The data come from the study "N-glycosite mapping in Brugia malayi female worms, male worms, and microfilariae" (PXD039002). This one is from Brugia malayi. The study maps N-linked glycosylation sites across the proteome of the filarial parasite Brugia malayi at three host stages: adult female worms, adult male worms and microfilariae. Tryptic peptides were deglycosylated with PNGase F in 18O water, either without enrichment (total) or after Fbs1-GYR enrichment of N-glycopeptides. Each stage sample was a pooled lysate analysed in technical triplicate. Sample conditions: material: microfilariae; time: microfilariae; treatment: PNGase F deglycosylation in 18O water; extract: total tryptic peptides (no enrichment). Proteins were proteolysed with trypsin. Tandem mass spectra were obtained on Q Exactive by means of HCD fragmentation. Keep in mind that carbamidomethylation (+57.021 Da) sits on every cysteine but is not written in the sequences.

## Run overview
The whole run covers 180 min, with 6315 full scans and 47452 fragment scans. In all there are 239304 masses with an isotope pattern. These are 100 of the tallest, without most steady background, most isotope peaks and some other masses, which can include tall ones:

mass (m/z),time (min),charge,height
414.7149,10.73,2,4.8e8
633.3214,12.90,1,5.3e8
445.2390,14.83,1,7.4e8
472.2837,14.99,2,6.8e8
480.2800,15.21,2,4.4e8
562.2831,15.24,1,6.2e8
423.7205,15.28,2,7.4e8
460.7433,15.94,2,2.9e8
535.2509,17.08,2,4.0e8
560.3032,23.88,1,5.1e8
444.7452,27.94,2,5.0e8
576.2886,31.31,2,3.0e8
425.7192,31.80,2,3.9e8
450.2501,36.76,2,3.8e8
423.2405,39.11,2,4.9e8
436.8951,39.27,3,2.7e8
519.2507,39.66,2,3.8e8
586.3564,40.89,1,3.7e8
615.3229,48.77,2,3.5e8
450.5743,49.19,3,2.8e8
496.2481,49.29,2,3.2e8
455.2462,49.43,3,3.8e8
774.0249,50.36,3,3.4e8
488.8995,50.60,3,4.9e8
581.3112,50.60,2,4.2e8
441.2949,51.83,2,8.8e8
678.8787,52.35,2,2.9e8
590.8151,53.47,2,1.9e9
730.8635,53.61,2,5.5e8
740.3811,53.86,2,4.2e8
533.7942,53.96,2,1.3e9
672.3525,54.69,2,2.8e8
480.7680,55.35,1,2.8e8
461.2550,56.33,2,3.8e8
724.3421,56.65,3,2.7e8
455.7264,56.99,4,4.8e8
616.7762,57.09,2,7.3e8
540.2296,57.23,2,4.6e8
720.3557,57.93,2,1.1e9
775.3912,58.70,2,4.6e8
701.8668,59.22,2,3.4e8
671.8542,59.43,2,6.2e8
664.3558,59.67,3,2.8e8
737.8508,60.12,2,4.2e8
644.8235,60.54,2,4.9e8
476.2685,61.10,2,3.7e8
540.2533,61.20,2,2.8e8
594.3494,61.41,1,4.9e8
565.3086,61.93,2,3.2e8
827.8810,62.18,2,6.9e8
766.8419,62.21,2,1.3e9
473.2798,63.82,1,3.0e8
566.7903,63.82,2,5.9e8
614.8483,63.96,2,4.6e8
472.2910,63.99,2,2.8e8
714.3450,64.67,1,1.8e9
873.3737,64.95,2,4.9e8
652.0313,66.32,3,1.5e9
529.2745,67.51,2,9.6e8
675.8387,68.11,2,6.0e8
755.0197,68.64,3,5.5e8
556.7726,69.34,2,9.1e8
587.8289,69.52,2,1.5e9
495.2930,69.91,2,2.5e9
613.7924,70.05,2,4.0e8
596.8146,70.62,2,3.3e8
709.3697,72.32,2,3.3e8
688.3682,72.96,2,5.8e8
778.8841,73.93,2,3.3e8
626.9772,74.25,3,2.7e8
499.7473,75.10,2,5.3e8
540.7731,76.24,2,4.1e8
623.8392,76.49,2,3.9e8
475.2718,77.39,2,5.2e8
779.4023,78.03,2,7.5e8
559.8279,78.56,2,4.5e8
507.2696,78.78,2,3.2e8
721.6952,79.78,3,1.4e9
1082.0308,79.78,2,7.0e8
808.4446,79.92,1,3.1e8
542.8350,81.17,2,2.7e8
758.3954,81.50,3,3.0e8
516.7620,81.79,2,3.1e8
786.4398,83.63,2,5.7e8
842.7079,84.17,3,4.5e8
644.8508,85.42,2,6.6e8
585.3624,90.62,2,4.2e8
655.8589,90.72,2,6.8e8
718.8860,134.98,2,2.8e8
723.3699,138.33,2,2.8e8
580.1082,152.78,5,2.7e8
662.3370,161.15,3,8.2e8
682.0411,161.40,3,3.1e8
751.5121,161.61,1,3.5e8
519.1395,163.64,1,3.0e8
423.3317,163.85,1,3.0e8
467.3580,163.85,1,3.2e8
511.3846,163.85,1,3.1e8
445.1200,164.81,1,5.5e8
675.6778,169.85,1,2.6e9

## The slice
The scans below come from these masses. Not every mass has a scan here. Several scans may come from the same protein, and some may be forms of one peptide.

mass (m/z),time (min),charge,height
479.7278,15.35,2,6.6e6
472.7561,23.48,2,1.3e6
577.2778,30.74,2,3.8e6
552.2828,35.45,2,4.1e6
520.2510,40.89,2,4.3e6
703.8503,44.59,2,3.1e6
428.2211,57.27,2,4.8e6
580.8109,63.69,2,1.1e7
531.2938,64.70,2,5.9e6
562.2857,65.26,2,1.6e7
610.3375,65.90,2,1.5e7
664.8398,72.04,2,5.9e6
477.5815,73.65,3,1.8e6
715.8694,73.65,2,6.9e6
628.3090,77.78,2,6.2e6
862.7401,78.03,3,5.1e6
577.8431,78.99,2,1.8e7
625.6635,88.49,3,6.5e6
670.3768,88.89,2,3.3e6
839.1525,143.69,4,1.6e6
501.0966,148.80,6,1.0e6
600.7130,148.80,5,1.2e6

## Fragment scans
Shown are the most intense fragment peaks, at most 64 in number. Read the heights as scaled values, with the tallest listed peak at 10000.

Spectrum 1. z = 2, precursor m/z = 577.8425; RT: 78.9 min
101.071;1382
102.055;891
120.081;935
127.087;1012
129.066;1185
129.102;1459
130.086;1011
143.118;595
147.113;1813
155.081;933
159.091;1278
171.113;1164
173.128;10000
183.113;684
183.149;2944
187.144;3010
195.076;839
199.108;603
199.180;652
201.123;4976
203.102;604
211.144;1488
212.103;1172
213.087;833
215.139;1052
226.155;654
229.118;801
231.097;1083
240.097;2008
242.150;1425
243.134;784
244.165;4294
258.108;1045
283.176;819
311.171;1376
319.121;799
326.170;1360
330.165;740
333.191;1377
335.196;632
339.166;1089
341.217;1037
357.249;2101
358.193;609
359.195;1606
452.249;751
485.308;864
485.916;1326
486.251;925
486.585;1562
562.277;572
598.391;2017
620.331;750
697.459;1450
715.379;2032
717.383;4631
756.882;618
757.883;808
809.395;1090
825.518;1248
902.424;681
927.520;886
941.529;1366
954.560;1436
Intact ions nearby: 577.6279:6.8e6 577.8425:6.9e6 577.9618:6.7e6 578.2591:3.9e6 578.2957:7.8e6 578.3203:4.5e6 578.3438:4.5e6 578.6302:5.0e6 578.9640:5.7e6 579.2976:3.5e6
Proposed sequence: SLEQVLQLPK (prob. 99%)
Identified fragments: Q immonium = 101.071; E immonium = 102.055; y1-18 = 129.102; y1-17 = 130.086; y1 = 147.113; a2 = 173.128; b2-18 = 183.113; b2 = 201.123; y2-18 = 226.155; y2 = 244.165; b3 = 330.165; QVL internal = 341.217; y3 = 357.249; y4 = 485.308; y5 = 598.391; y6 = 697.459; y7 = 825.518; y8 = 954.560

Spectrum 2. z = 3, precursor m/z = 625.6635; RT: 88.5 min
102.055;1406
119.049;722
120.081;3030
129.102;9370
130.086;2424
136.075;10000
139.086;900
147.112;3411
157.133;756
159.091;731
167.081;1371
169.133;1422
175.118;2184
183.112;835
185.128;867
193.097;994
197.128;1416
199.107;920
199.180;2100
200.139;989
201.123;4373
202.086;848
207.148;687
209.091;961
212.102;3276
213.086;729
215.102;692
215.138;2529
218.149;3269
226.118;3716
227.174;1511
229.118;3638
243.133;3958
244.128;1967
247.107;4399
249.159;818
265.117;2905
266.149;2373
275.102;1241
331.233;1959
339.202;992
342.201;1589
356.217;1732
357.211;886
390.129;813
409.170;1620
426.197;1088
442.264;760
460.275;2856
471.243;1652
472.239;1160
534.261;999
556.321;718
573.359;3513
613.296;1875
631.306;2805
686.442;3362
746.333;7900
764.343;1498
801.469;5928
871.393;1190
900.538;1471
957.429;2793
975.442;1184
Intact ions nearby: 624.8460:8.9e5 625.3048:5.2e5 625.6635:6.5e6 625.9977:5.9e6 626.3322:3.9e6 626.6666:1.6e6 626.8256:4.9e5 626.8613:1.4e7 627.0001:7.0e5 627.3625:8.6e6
Proposed sequence: EYDKLDPNVDLIELAK (prob. 99%)
Identified fragments: a1 = 102.055; y1-18 = 129.102; y1-17 = 130.086; Y immonium = 136.075; y1 = 147.112; LA-28 internal = 157.133; LA internal = 185.128; LI-28 internal = 199.180; y2-18 = 200.139; y2-17 = 201.123; PN internal = 212.102; DP internal = 213.086; VD internal = 215.102; IE-28 internal = 215.138; y2 = 218.149; LI internal = 227.174; LD internal = 229.118; IE internal = 243.133; DK internal = 244.128; a2 = 265.117; b2-18 = 275.102; y3 = 331.233; DLI internal = 342.201; LIE internal = 356.217; DKL internal = 357.211; b3-18 = 390.129; DPNV internal = 426.197; y4-18 = 442.264; y4 = 460.275; DLIE internal = 471.243; DKLD internal = 472.239; y10^2 = 556.321; y5 = 573.359; b5-18 = 631.306; y6 = 686.442; b6-18 = 746.333; b6 = 764.343; y7 = 801.469; y8 = 900.538; b8-18 = 957.429; b8 = 975.442

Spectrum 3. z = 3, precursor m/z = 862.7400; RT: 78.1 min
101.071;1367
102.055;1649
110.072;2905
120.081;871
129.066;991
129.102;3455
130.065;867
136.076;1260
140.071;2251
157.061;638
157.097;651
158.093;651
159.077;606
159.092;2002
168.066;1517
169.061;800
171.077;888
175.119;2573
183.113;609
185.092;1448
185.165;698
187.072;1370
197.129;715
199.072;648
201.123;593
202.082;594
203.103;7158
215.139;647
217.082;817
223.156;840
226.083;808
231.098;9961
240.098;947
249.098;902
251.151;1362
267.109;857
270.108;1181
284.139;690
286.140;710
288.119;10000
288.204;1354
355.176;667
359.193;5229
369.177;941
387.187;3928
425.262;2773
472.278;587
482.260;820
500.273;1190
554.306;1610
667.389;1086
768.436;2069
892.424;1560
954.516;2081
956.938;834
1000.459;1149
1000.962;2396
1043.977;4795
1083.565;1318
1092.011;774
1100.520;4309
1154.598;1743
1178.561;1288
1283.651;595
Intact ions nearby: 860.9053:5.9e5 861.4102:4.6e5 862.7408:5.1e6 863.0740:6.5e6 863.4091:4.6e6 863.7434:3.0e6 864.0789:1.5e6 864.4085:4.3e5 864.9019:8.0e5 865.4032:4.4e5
Proposed sequence: TEGVISSEGSNDQQAEWTLEHLR (prob. 99%)
Identified fragments: Q immonium = 101.071; E immonium = 102.055; H immonium = 110.072; GV-28 internal = 129.102; GV internal = 157.097; y1-17 = 158.093; EG-28 internal = 159.077; W immonium = 159.092; EG-18 internal = 169.061; y1 = 175.119; IS-18 internal = 183.113; EG internal = 187.072; TL-18 internal = 197.129; SE-18 internal = 199.072; IS internal = 201.123; SN internal = 202.082; a2 = 203.103; TL internal = 215.139; SE internal = 217.082; HL-28 internal = 223.156; b2 = 231.098; EH-18 internal = 249.098; HL internal = 251.151; EH internal = 267.109; b3-18 = 270.108; EGV internal = 286.140; b3 = 288.119; y2 = 288.204; a4 = 359.193; b4-18 = 369.177; b4 = 387.187; y3 = 425.262; a5 = 472.278; b5-18 = 482.260; b5 = 500.273; y4 = 554.306; y5 = 667.389; y6 = 768.436; y15^2 = 892.424; y7 = 954.516; y16^2 = 956.938; y17^2 = 1000.459; y17^2 isotope = 1000.962; y18^2 = 1043.977; y8 = 1083.565; y19-17^2 = 1092.011; y19^2 = 1100.520; y9 = 1154.598; y21^2 = 1178.561

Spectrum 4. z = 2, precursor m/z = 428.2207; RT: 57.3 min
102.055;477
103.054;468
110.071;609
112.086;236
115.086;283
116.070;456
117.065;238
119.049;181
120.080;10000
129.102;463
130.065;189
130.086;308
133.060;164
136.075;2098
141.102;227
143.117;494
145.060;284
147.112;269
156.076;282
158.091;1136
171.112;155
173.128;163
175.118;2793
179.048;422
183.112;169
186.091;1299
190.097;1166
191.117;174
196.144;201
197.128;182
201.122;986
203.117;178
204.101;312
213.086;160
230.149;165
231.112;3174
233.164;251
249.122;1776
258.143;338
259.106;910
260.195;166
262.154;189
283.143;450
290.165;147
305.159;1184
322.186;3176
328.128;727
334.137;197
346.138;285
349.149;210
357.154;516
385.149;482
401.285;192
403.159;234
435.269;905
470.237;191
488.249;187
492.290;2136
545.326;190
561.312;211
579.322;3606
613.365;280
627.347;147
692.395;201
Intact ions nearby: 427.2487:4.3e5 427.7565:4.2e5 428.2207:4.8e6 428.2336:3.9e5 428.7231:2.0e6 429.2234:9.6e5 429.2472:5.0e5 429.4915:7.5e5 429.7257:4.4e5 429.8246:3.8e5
Proposed sequence: EFSGIFR (prob. 99%)
Identified fragments: a1 = 102.055; R-17 immonium = 112.086; SG-28 internal = 117.065; F immonium = 120.080; GI-28 internal = 143.117; SG internal = 145.060; y1-17 = 158.091; GI internal = 171.112; y1 = 175.118; a2 = 249.122; SGI internal = 258.143; b2-18 = 259.106; y5^2 = 290.165; y2-17 = 305.159; y2 = 322.186; b3-18 = 346.138; b4-18 = 403.159; y3 = 435.269; y4 = 492.290; y5-18 = 561.312; y5 = 579.322

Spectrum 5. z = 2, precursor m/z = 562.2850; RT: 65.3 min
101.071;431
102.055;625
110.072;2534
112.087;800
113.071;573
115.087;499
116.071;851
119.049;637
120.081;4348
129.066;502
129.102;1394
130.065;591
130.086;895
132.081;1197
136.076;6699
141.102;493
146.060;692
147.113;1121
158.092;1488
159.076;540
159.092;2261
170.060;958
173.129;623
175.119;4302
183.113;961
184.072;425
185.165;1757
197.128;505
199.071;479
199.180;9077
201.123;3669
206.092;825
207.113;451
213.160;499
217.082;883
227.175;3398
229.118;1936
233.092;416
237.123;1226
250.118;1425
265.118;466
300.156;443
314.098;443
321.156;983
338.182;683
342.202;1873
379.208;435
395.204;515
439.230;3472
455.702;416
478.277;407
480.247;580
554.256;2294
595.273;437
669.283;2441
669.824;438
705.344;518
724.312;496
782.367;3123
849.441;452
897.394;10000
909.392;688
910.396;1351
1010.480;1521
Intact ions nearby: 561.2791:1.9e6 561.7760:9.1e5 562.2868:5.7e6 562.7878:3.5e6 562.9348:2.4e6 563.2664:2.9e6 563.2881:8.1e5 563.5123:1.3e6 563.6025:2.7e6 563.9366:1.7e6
Proposed sequence: LLDLDDTYR (prob. 99%)
Identified fragments: R-17 immonium = 112.087; Y immonium = 136.076; y1-17 = 158.092; y1 = 175.119; DT-18 internal = 199.071; a2 = 199.180; LD-28 internal = 201.123; DT internal = 217.082; b2 = 227.175; LD internal = 229.118; TY-28 internal = 237.123; TY internal = 265.118; y2-17 = 321.156; y2 = 338.182; b3 = 342.202; y3 = 439.230; y4 = 554.256; y5 = 669.283; y6 = 782.367; y7 = 897.394; y8 = 1010.480

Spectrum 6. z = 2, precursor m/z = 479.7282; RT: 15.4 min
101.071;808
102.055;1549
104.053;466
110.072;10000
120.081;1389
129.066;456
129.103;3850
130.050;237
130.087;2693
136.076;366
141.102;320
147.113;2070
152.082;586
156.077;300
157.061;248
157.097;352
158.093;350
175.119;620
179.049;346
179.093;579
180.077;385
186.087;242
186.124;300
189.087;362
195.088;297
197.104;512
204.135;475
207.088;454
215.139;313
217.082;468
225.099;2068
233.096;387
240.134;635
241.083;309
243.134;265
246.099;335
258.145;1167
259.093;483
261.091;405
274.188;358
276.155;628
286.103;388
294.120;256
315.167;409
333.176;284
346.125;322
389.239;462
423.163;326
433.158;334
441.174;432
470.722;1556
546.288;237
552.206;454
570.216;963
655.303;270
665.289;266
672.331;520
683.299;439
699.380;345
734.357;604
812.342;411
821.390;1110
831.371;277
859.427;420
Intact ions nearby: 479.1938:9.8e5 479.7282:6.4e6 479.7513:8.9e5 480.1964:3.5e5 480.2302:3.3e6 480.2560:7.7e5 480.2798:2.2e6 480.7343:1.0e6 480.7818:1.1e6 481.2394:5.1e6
Proposed sequence: HSSEELEK (prob. 99%)
Identified fragments: E immonium = 102.055; H immonium = 110.072; y1-18 = 129.103; y1-17 = 130.087; y1 = 147.113; SE-28 internal = 189.087; a2 = 197.104; b2-18 = 207.088; EL-28 internal = 215.139; SE internal = 217.082; b2 = 225.099; EE-18 internal = 241.083; EL internal = 243.134; y2-18 = 258.145; EE internal = 259.093; y2 = 276.155; b3-18 = 294.120; SEE internal = 346.125; y3 = 389.239; b4-18 = 423.163; SSEE internal = 433.158; b4 = 441.174; precursor-18^2 = 470.722; b5-18 = 552.206; b5 = 570.216; a6 = 655.303; b6-18 = 665.289; b6 = 683.299; y6 = 734.357; b7 = 812.342; y7 = 821.390

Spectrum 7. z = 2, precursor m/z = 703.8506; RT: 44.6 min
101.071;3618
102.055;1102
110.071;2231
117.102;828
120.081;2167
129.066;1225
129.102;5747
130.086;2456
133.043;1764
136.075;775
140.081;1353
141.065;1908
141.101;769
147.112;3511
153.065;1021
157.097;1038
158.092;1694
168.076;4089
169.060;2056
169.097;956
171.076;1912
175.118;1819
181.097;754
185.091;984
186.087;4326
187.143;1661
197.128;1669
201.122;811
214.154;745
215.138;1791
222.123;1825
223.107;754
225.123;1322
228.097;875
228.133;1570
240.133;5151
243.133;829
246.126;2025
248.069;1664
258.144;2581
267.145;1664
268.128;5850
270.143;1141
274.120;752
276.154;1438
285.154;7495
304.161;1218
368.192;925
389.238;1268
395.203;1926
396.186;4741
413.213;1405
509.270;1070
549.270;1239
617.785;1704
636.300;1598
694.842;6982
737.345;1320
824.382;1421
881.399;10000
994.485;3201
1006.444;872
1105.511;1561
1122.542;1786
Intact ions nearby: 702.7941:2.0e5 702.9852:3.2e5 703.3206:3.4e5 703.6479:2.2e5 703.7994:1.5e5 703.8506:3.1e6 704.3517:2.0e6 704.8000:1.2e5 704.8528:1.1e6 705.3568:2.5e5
Proposed sequence: QGVQLGSTSCLEK (prob. 99%)
Identified fragments: a1 = 101.071; E immonium = 102.055; y1-18 = 129.102; y1-17 = 130.086; C(cam) immonium = 133.043; y1 = 147.112; GV internal = 157.097; a2 = 158.092; b2-18 = 168.076; b2-17 = 169.060; b2 = 186.087; LE-28 internal = 215.138; LE-18 internal = 225.123; VQ internal = 228.133; LE internal = 243.133; CL-28 internal = 246.126; SC internal = 248.069; y2-18 = 258.144; b3-18 = 267.145; b3-17 = 268.128; CL internal = 274.120; y2 = 276.154; b3 = 285.154; y3 = 389.238; b4-18 = 395.203; b4-17 = 396.186; b4 = 413.213; b5-17 = 509.270; y4 = 549.270; y5 = 636.300; precursor-18^2 = 694.842; y6 = 737.345; y7 = 824.382; y8 = 881.399; y9 = 994.485; y10-17 = 1105.511; y10 = 1122.542

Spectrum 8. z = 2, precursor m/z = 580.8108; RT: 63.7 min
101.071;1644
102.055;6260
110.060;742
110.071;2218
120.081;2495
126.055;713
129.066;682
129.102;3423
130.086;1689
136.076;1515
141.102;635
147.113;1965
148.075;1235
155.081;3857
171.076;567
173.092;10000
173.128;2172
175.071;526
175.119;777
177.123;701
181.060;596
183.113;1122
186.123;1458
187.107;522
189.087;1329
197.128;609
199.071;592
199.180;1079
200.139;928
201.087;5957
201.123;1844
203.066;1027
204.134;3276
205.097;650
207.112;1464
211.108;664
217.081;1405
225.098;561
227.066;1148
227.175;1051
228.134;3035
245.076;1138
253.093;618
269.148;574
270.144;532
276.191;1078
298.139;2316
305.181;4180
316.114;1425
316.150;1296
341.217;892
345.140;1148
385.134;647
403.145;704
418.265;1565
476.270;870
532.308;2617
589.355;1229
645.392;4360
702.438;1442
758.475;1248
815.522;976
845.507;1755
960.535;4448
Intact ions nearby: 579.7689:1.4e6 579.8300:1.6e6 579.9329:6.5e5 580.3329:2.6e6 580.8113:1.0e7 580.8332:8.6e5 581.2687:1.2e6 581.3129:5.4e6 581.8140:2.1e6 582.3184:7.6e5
Proposed sequence: AEDSLLNLTGK (prob. 99%)
Identified fragments: E immonium = 102.055; y1-18 = 129.102; y1-17 = 130.086; y1 = 147.113; a2 = 173.092; SL-28 internal = 173.128; DS-28 internal = 175.071; SL-18 internal = 183.113; y2-18 = 186.123; y2-17 = 187.107; LL-28 internal = 199.180; LN-28 internal = 200.139; b2 = 201.087; SL internal = 201.123; DS internal = 203.066; y2 = 204.134; ED-28 internal = 217.081; ED-18 internal = 227.066; LL internal = 227.175; LN internal = 228.134; ED internal = 245.076; DSL-18 internal = 298.139; y3 = 305.181; b3 = 316.114; DSL internal = 316.150; LLN internal = 341.217; b4-18 = 385.134; b4 = 403.145; y4 = 418.265; y5 = 532.308; y6 = 645.392; y7 = 758.475; y8 = 845.507; y9 = 960.535

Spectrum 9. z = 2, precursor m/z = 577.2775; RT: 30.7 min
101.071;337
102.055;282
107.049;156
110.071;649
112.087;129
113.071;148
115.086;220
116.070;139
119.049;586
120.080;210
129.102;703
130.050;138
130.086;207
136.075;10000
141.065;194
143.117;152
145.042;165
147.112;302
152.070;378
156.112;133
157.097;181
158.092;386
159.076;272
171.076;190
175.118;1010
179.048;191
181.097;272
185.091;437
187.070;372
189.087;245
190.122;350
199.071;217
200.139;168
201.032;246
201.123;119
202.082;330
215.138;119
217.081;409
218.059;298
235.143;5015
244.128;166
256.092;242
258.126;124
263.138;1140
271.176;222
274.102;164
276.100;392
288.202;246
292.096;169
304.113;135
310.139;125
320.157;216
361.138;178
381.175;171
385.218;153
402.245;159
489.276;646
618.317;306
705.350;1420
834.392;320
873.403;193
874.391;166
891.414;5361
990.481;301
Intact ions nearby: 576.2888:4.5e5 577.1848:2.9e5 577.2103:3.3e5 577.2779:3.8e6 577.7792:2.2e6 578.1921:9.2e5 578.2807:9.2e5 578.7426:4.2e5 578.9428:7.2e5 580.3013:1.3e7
Proposed sequence: YVGESESNIR (prob. 99%)
Identified fragments: E immonium = 102.055; R-17 immonium = 112.087; VG-28 internal = 129.102; Y immonium = 136.075; VG internal = 157.097; y1-17 = 158.092; GE-28 internal = 159.076; y1 = 175.118; GE internal = 187.070; ES-28 internal = 189.087; ES-18 internal = 199.071; SN internal = 202.082; ES internal = 217.081; a2 = 235.143; GES-18 internal = 256.092; b2 = 263.138; y2-17 = 271.176; GES internal = 274.102; y2 = 288.202; SES internal = 304.113; b3 = 320.157; y3-17 = 385.218; y3 = 402.245; y4 = 489.276; y5 = 618.317; y6 = 705.350; y7 = 834.392; y8-18 = 873.403; y8-17 = 874.391; y8 = 891.414; y9 = 990.481

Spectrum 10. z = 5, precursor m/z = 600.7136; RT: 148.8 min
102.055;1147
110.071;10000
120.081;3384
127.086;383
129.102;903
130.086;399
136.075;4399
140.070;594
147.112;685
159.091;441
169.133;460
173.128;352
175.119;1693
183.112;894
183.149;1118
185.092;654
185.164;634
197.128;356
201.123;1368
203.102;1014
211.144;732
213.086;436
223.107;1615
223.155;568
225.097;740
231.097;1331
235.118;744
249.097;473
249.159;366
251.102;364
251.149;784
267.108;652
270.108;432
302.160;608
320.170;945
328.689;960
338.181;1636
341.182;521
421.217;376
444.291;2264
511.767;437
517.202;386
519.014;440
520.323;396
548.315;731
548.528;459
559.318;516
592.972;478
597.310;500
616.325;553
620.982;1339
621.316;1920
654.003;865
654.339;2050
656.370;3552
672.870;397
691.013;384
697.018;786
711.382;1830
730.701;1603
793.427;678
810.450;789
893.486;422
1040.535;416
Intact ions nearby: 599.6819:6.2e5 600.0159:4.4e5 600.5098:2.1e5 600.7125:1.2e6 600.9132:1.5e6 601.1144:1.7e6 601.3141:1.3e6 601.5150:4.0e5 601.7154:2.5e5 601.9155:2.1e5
Proposed sequence: LSHPIYVTEVSYEHLHSTLHPDGVLR (prob. 99%)
Identified fragments: E immonium = 102.055; H immonium = 110.071; Y immonium = 136.075; a2 = 173.128; y1 = 175.119; b2-18 = 183.112; PI-28 internal = 183.149; PD-28 internal = 185.092; b2 = 201.123; TE-28 internal = 203.102; PI internal = 211.144; PD internal = 213.086; SY-28 internal = 223.107; HL-28 internal = 223.155; SH internal = 225.097; TE internal = 231.097; HP internal = 235.118; EH-18 internal = 249.097; SY internal = 251.102; HL internal = 251.149; EH internal = 267.108; PDG internal = 270.108; b3-18 = 320.170; y6^2 = 328.689; b3 = 338.181; y4 = 444.291; b9-18^2 = 511.767; SYEH internal = 517.202; a5 = 520.323; b5 = 548.315; y5 = 559.318; precursor-17^5 = 597.310; y11^2 = 616.325; y16^3 = 620.982; y16^3 isotope = 621.316; y17^3 = 654.003; y6 = 656.370; y12^2 = 672.870; y18^3 = 697.018; b6 = 711.382; y19^3 = 730.701; y7 = 793.427; b7 = 810.450; b8-18 = 893.486; b9 = 1040.535

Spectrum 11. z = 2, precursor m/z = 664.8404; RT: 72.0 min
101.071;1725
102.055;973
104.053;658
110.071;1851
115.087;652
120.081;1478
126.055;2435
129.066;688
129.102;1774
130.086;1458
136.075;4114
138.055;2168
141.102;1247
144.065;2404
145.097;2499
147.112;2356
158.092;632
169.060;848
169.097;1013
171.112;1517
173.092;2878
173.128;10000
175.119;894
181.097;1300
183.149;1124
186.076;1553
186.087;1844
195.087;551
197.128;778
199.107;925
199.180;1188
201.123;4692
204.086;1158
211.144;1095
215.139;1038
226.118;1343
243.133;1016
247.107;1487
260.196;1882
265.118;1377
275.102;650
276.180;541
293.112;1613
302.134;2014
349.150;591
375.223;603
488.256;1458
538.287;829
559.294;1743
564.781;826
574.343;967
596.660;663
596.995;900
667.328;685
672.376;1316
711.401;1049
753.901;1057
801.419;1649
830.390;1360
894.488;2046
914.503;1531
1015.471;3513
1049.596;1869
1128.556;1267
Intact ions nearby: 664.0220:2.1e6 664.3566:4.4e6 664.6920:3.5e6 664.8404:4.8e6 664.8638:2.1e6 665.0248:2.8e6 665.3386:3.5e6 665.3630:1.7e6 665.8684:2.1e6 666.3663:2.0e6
Proposed sequence: SLIGQYEYDIK (prob. 99%)
Identified fragments: Q immonium = 101.071; E immonium = 102.055; y1-18 = 129.102; y1-17 = 130.086; Y immonium = 136.075; y1 = 147.112; a2 = 173.128; b2 = 201.123; y2 = 260.196; GQY internal = 349.150; y3 = 375.223; y4 = 538.287; y9^2 = 564.781; y5 = 667.328; y6 = 830.390; y8 = 1015.471; y9 = 1128.556

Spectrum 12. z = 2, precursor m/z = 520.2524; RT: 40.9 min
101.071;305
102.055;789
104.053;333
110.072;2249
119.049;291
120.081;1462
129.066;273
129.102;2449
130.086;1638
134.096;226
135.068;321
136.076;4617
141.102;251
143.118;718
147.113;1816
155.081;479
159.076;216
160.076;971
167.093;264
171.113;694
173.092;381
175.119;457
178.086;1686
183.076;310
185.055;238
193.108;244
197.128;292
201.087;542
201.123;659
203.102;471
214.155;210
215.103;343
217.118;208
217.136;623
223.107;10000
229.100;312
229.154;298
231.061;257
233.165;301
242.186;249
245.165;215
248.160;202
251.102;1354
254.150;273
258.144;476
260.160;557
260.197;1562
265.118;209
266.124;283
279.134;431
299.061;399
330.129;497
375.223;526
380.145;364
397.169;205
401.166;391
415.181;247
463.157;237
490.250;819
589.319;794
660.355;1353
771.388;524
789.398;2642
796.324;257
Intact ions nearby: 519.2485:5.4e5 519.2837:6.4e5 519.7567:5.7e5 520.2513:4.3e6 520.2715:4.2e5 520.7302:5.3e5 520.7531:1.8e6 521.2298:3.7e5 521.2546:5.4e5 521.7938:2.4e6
Proposed sequence: SYEAVDDLK (prob. 99%)
Identified fragments: E immonium = 102.055; y1-18 = 129.102; y1-17 = 130.086; Y immonium = 136.076; AV-28 internal = 143.118; y1 = 147.113; AV internal = 171.113; EA-28 internal = 173.092; EA-18 internal = 183.076; EA internal = 201.087; VD internal = 215.103; a2 = 223.107; DD internal = 231.061; y2-18 = 242.186; b2 = 251.102; y2 = 260.197; VDD internal = 330.129; y3 = 375.223; b3 = 380.145; AVDD internal = 401.166; EAVD internal = 415.181; y4 = 490.250; y5 = 589.319; y6 = 660.355; y7-18 = 771.388; y7 = 789.398

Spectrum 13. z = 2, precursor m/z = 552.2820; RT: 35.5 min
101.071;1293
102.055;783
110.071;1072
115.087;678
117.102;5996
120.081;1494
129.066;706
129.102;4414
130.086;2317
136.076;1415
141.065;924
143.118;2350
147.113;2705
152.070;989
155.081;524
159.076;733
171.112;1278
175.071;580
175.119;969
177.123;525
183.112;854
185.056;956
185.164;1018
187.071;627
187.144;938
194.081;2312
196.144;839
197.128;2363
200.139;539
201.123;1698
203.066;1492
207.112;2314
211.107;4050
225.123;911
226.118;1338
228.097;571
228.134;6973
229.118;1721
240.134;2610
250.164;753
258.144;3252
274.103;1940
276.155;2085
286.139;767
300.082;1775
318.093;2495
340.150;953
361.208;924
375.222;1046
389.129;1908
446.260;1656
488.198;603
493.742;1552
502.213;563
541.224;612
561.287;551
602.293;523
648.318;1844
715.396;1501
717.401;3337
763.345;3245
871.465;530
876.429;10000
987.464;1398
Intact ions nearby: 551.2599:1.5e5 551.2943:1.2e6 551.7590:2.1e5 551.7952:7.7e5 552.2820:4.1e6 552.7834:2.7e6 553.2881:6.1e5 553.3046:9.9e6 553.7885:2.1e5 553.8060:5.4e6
Proposed sequence: VQLDSDAVEK (prob. 99%)
Identified fragments: Q immonium = 101.071; E immonium = 102.055; y1-18 = 129.102; y1-17 = 130.086; y1 = 147.113; a2 = 200.139; b2-17 = 211.107; b2 = 228.134; y2-18 = 258.144; SDA internal = 274.103; y2 = 276.155; DAV internal = 286.139; DSD-18 internal = 300.082; DSD internal = 318.093; y3 = 375.222; DSDA internal = 389.129; y4 = 446.260; y9-18^2 = 493.742; y5 = 561.287; y6 = 648.318; y7 = 763.345; y8 = 876.429; y9-17 = 987.464

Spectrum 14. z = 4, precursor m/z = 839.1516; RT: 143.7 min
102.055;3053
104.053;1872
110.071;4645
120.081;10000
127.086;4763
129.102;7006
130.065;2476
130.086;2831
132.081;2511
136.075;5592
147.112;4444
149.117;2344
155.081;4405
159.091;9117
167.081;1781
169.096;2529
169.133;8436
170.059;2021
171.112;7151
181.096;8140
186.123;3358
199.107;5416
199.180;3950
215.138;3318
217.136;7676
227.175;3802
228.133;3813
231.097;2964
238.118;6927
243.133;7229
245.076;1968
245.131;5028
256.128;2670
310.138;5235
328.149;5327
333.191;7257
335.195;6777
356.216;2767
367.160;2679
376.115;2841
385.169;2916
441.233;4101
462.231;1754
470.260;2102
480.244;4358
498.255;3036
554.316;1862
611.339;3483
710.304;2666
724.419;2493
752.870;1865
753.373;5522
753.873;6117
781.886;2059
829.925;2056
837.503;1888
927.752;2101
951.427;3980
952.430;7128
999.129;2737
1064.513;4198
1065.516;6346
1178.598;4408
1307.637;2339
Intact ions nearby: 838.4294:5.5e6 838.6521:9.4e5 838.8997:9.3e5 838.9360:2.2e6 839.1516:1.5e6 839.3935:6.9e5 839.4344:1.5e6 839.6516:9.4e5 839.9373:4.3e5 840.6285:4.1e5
Proposed sequence: LMINVDDFNYALENDVKPAFGHSNEELEK selected as M+2 (prob. 15%) or LMINVDDFNYALEN(deam)DVKPAFGHSNEELEK selected as M+1 (prob. 15%) or LMINVDDFNYALENDVKPAFGHSN(deam)EELEK selected as M+1 (prob. 10%)
Either deamidation, or the instrument picked a heavier isotope.
Identified fragments (top candidate): E immonium = 102.055; M immonium = 104.053; H immonium = 110.071; F immonium = 120.081; y1-18 = 129.102; y1-17 = 130.086; Y immonium = 136.075; y1 = 147.112; a2 = 217.136; b2 = 245.131; y24^3 = 927.752

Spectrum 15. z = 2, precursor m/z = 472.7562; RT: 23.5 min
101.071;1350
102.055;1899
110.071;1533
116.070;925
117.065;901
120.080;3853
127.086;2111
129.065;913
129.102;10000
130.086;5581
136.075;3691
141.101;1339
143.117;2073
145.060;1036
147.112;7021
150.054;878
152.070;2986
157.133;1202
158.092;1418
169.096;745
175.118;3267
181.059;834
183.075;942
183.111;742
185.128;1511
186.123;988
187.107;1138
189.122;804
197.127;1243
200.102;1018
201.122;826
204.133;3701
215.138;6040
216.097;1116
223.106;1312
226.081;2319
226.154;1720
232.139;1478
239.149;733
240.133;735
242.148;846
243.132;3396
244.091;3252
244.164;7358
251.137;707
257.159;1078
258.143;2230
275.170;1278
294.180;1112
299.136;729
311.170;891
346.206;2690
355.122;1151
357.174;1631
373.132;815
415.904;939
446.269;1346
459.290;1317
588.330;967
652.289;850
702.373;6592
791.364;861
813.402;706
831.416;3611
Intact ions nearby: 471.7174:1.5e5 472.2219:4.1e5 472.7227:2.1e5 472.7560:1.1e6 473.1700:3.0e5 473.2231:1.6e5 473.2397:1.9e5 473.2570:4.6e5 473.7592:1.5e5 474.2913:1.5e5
Proposed sequence: IENEIAQK (prob. 99%)
Identified fragments: Q immonium = 101.071; E immonium = 102.055; y1-18 = 129.102; y1-17 = 130.086; y1 = 147.112; a2 = 215.138; b2 = 243.132; y2-18 = 257.159; y2-17 = 258.143; y2 = 275.170; y3 = 346.206; ENE-18 internal = 355.122; b3 = 357.174; ENE internal = 373.132; y4 = 459.290; y5 = 588.330; y6 = 702.373; y7-18 = 813.402; y7 = 831.416

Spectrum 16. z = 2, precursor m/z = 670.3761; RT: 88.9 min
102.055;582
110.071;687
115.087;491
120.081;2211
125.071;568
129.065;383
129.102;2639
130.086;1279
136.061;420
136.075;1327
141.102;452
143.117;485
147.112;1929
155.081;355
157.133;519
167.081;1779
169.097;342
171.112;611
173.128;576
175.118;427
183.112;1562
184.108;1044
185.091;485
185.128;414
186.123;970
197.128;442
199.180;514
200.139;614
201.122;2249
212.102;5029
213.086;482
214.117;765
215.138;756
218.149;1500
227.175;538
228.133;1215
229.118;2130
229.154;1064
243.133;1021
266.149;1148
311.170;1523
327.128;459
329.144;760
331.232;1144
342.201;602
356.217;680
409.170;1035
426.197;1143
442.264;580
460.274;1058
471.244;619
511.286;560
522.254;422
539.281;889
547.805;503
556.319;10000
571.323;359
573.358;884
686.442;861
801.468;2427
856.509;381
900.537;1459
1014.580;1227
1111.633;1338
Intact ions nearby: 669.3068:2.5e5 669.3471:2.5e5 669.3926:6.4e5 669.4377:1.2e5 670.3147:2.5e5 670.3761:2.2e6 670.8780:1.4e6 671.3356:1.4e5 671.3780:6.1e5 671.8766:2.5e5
Compared with scan 2, the neutral mass is about 535.23 Da lighter. Shared peaks include that scan's y2, y3, y4, y5, y6, y7, y8 and y10^2. Shifted by that mass: scan 2's b6 to 229.118 (b2 here).
Proposed sequence: LDPNVDLIELAK (prob. 99%)
Identified fragments: E immonium = 102.055; y1-18 = 129.102; y1-17 = 130.086; y1 = 147.112; LA-28 internal = 157.133; PN-28 internal = 184.108; DP-28 internal = 185.091; LA internal = 185.128; NV-28 internal = 186.123; LI-28 internal = 199.180; y2-18 = 200.139; a2 = 201.122; PN internal = 212.102; DP internal = 213.086; NV internal = 214.117; IE-28 internal = 215.138; y2 = 218.149; LI internal = 227.175; b2 = 229.118; IE internal = 243.133; PNV internal = 311.170; DPN internal = 327.128; NVD internal = 329.144; y3 = 331.232; DLI internal = 342.201; LIE internal = 356.217; DPNV internal = 426.197; y4-18 = 442.264; y4 = 460.274; DLIE internal = 471.244; a5 = 511.286; b5-17 = 522.254; b5 = 539.281; y10-17^2 = 547.805; y10^2 = 556.319; y5 = 573.358; y6 = 686.442; y7 = 801.468; y8 = 900.537; y9 = 1014.580; y10 = 1111.633

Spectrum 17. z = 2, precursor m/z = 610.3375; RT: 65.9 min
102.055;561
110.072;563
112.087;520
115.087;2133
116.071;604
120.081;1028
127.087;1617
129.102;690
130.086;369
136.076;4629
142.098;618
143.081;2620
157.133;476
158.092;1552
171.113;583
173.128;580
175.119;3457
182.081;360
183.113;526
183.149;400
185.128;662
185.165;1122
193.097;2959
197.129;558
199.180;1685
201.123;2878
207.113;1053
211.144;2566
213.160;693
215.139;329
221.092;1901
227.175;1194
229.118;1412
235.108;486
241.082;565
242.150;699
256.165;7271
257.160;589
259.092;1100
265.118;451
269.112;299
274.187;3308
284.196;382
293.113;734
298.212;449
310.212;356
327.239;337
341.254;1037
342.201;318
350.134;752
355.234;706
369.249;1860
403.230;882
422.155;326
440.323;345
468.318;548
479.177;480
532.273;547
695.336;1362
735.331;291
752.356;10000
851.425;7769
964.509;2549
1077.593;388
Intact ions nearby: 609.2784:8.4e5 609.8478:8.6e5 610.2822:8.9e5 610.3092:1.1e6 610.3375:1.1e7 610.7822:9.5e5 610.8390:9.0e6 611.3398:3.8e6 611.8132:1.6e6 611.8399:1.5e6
Proposed sequence: AALLVGYEEVR (prob. 99%)
Identified fragments: E immonium = 102.055; R-17 immonium = 112.087; a2 = 115.087; Y immonium = 136.076; b2 = 143.081; AL-28 internal = 157.133; y1-17 = 158.092; y1 = 175.119; AL internal = 185.128; LV-28 internal = 185.165; GY-28 internal = 193.097; LL-28 internal = 199.180; EV-28 internal = 201.123; LV internal = 213.160; GY internal = 221.092; LL internal = 227.175; EV internal = 229.118; EE-18 internal = 241.082; b3 = 256.165; y2-17 = 257.160; EE internal = 259.092; YE-28 internal = 265.118; y2 = 274.187; YE internal = 293.113; ALL internal = 298.212; a4 = 341.254; GYE internal = 350.134; b4 = 369.249; y3 = 403.230; YEE internal = 422.155; a5 = 440.323; b5 = 468.318; GYEE internal = 479.177; y4 = 532.273; y5 = 695.336; y6-17 = 735.331; y6 = 752.356; y7 = 851.425; y8 = 964.509; y9 = 1077.593

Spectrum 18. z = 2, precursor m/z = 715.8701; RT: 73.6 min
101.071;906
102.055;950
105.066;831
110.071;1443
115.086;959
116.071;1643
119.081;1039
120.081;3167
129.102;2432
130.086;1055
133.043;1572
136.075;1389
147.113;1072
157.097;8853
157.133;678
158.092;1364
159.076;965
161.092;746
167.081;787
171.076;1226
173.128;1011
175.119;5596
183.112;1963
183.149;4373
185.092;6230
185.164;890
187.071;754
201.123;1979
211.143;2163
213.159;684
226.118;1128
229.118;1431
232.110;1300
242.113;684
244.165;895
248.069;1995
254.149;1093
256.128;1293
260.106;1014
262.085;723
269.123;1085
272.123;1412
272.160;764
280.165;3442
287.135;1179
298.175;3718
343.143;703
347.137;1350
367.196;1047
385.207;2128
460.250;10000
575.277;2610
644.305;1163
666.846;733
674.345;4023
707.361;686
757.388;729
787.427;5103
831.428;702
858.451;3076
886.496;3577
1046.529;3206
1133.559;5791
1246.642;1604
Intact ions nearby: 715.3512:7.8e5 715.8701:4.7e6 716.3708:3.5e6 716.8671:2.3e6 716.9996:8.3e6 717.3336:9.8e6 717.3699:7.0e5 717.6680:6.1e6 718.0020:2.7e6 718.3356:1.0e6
Proposed sequence: SPLSCVIVDGVER (prob. 99%)
Identified fragments: E immonium = 102.055; C(cam) immonium = 133.043; a2 = 157.097; y1-17 = 158.092; b2-18 = 167.081; LS-28 internal = 173.128; y1 = 175.119; LS-18 internal = 183.112; PL-28 internal = 183.149; b2 = 185.092; VI-28 internal = 185.164; LS internal = 201.123; PL internal = 211.143; VI internal = 213.159; VE internal = 229.118; CV-28 internal = 232.110; SC internal = 248.069; CV internal = 260.106; VDG internal = 272.123; b3-18 = 280.165; y2-17 = 287.135; b3 = 298.175; SCV internal = 347.137; b4-18 = 367.196; b4 = 385.207; y4 = 460.250; y5 = 575.277; b6 = 644.305; y6 = 674.345; b7 = 757.388; y7 = 787.427; y8 = 886.496; y9 = 1046.529; y10 = 1133.559; y11 = 1246.642

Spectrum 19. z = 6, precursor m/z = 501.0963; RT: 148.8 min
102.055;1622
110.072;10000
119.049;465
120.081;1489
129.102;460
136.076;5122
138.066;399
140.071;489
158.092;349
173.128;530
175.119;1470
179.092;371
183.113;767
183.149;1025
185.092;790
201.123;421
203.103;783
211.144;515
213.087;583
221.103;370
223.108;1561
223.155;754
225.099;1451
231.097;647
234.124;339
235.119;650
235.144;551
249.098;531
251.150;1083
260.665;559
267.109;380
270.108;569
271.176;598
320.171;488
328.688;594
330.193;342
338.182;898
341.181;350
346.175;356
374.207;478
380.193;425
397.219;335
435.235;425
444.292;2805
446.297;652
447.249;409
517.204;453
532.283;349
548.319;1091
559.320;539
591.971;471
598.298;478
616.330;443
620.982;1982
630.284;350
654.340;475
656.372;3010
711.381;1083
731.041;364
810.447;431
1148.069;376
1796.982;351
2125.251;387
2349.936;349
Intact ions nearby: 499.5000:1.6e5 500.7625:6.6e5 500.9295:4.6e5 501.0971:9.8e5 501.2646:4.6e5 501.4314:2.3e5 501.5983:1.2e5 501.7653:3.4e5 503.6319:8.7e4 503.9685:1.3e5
Proposed sequence: LSHPIYVTEVSYEHLHSTLHPDGVLR selected as M+2 (prob. 99%)
Identified fragments: E immonium = 102.055; H immonium = 110.072; Y immonium = 136.076; y1-17 = 158.092; a2 = 173.128; y1 = 175.119; b2-18 = 183.113; PI-28 internal = 183.149; PD-28 internal = 185.092; b2 = 201.123; TE-28 internal = 203.103; PI internal = 211.144; PD internal = 213.087; HL-28 internal = 223.155; SH internal = 225.099; TE internal = 231.097; HP internal = 235.119; EH-18 internal = 249.098; HL internal = 251.150; EH internal = 267.109; PDG internal = 270.108; y2-17 = 271.176; b3-18 = 320.171; y6^2 = 328.688; b3 = 338.182; PIY internal = 374.207; EHL internal = 380.193; y7^2 = 397.219; b4 = 435.235; y4 = 444.292; b8-18^2 = 447.249; SYEH internal = 517.204; b5 = 548.319; y5 = 559.320; y15^3 = 591.971; y11^2 = 616.330; y16^3 = 620.982; y6 = 656.372; b6 = 711.381; b7 = 810.447

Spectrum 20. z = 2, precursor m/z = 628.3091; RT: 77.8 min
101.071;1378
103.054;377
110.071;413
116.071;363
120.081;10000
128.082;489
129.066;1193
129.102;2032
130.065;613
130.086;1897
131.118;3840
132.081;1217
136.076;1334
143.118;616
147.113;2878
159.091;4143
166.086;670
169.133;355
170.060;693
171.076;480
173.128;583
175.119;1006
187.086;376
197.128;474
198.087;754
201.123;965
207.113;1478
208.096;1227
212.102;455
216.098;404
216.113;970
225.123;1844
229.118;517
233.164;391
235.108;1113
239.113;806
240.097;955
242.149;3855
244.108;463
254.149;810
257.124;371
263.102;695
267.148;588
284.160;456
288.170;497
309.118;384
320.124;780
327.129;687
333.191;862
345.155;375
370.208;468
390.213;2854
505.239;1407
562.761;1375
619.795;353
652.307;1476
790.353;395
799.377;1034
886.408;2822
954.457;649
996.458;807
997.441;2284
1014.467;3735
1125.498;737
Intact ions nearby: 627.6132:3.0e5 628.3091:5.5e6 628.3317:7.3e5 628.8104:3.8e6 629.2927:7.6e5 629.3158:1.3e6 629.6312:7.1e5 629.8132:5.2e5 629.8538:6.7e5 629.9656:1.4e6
Proposed sequence: IQQSFFDGWK (prob. 99%)
Identified fragments: Q immonium = 101.071; F immonium = 120.081; y1-18 = 129.102; y1-17 = 130.086; y1 = 147.113; W immonium = 159.091; QS-18 internal = 198.087; SF-28 internal = 207.113; QS internal = 216.098; GW-28 internal = 216.113; b2-17 = 225.123; SF internal = 235.108; b2 = 242.149; GW internal = 244.108; QQ internal = 257.124; FD internal = 263.102; FDG internal = 320.124; y2 = 333.191; b3 = 370.208; y3 = 390.213; y4 = 505.239; y9-18^2 = 562.761; precursor-17^2 = 619.795; y5 = 652.307; y6 = 799.377; y7 = 886.408; y8-18 = 996.458; y8-17 = 997.441; y8 = 1014.467; y9-17 = 1125.498

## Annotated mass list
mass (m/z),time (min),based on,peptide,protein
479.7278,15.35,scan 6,HSSEELEK,Bma-unc-84
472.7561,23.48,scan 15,IENEIAQK,Bma-unc-84
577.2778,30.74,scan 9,YVGESESNIR,Bma-nsf-1
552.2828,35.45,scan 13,VQLDSDAVEK,Bma-nsf-1
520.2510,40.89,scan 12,SYEAVDDLK,Bma-unc-84
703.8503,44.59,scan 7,QGVQLGSTSCLEK,Bma-unc-84
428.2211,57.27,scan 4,EFSGIFR,Bma-nsf-1
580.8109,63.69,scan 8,AEDSLLNLTGK,Bma-nsf-1
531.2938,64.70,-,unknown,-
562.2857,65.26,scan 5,LLDLDDTYR,Bma-unc-84
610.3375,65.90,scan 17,AALLVGYEEVR,Bma-unc-84
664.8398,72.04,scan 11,SLIGQYEYDIK,Bma-unc-84
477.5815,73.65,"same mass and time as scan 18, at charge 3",SPLSCVIVDGVER,Bma-nsf-1
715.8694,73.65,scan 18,SPLSCVIVDGVER,Bma-nsf-1
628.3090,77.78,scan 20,IQQSFFDGWK,Bma-unc-84
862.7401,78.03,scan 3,TEGVISSEGSNDQQAEWTLEHLR,Bma-unc-84
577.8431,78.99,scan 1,SLEQVLQLPK,Bma-unc-84
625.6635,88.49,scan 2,EYDKLDPNVDLIELAK,Bma-nsf-1
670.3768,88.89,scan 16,LDPNVDLIELAK,Bma-nsf-1
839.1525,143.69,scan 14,LMINVDDFNYALENDVKPAFGHSNEELEK selected as M+2 (only a guess),"Bma-nsf-1, if the peptide is right"
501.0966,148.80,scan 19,LSHPIYVTEVSYEHLHSTLHPDGVLR selected as M+2,Bma-unc-84
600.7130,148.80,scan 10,LSHPIYVTEVSYEHLHSTLHPDGVLR,Bma-unc-84

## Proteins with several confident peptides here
- Scans 1, 3, 5, 6, 7, 10, 11, 12, 15, 17, 19 and 20: 11 peptides of BMA-UNC-84 (Bma-unc-84, A0A0K0JE69). These scans cover residues 23-31, 133-145, 148-155, 455-465, 544-553, 598-607, 721-743, 846-853, 1041-1066, 1076-1084 and 1087-1097 of its 1142 residues.
- Scans 2, 4, 8, 9, 13, 16 and 18: 7 peptides of Vesicle-fusing ATPase (Bma-nsf-1, A0A0K0IYW6). These scans cover residues 195-205, 233-239, 301-310, 423-438, 470-479 and 602-614 of its 750 residues. Scan 14 may belong here too.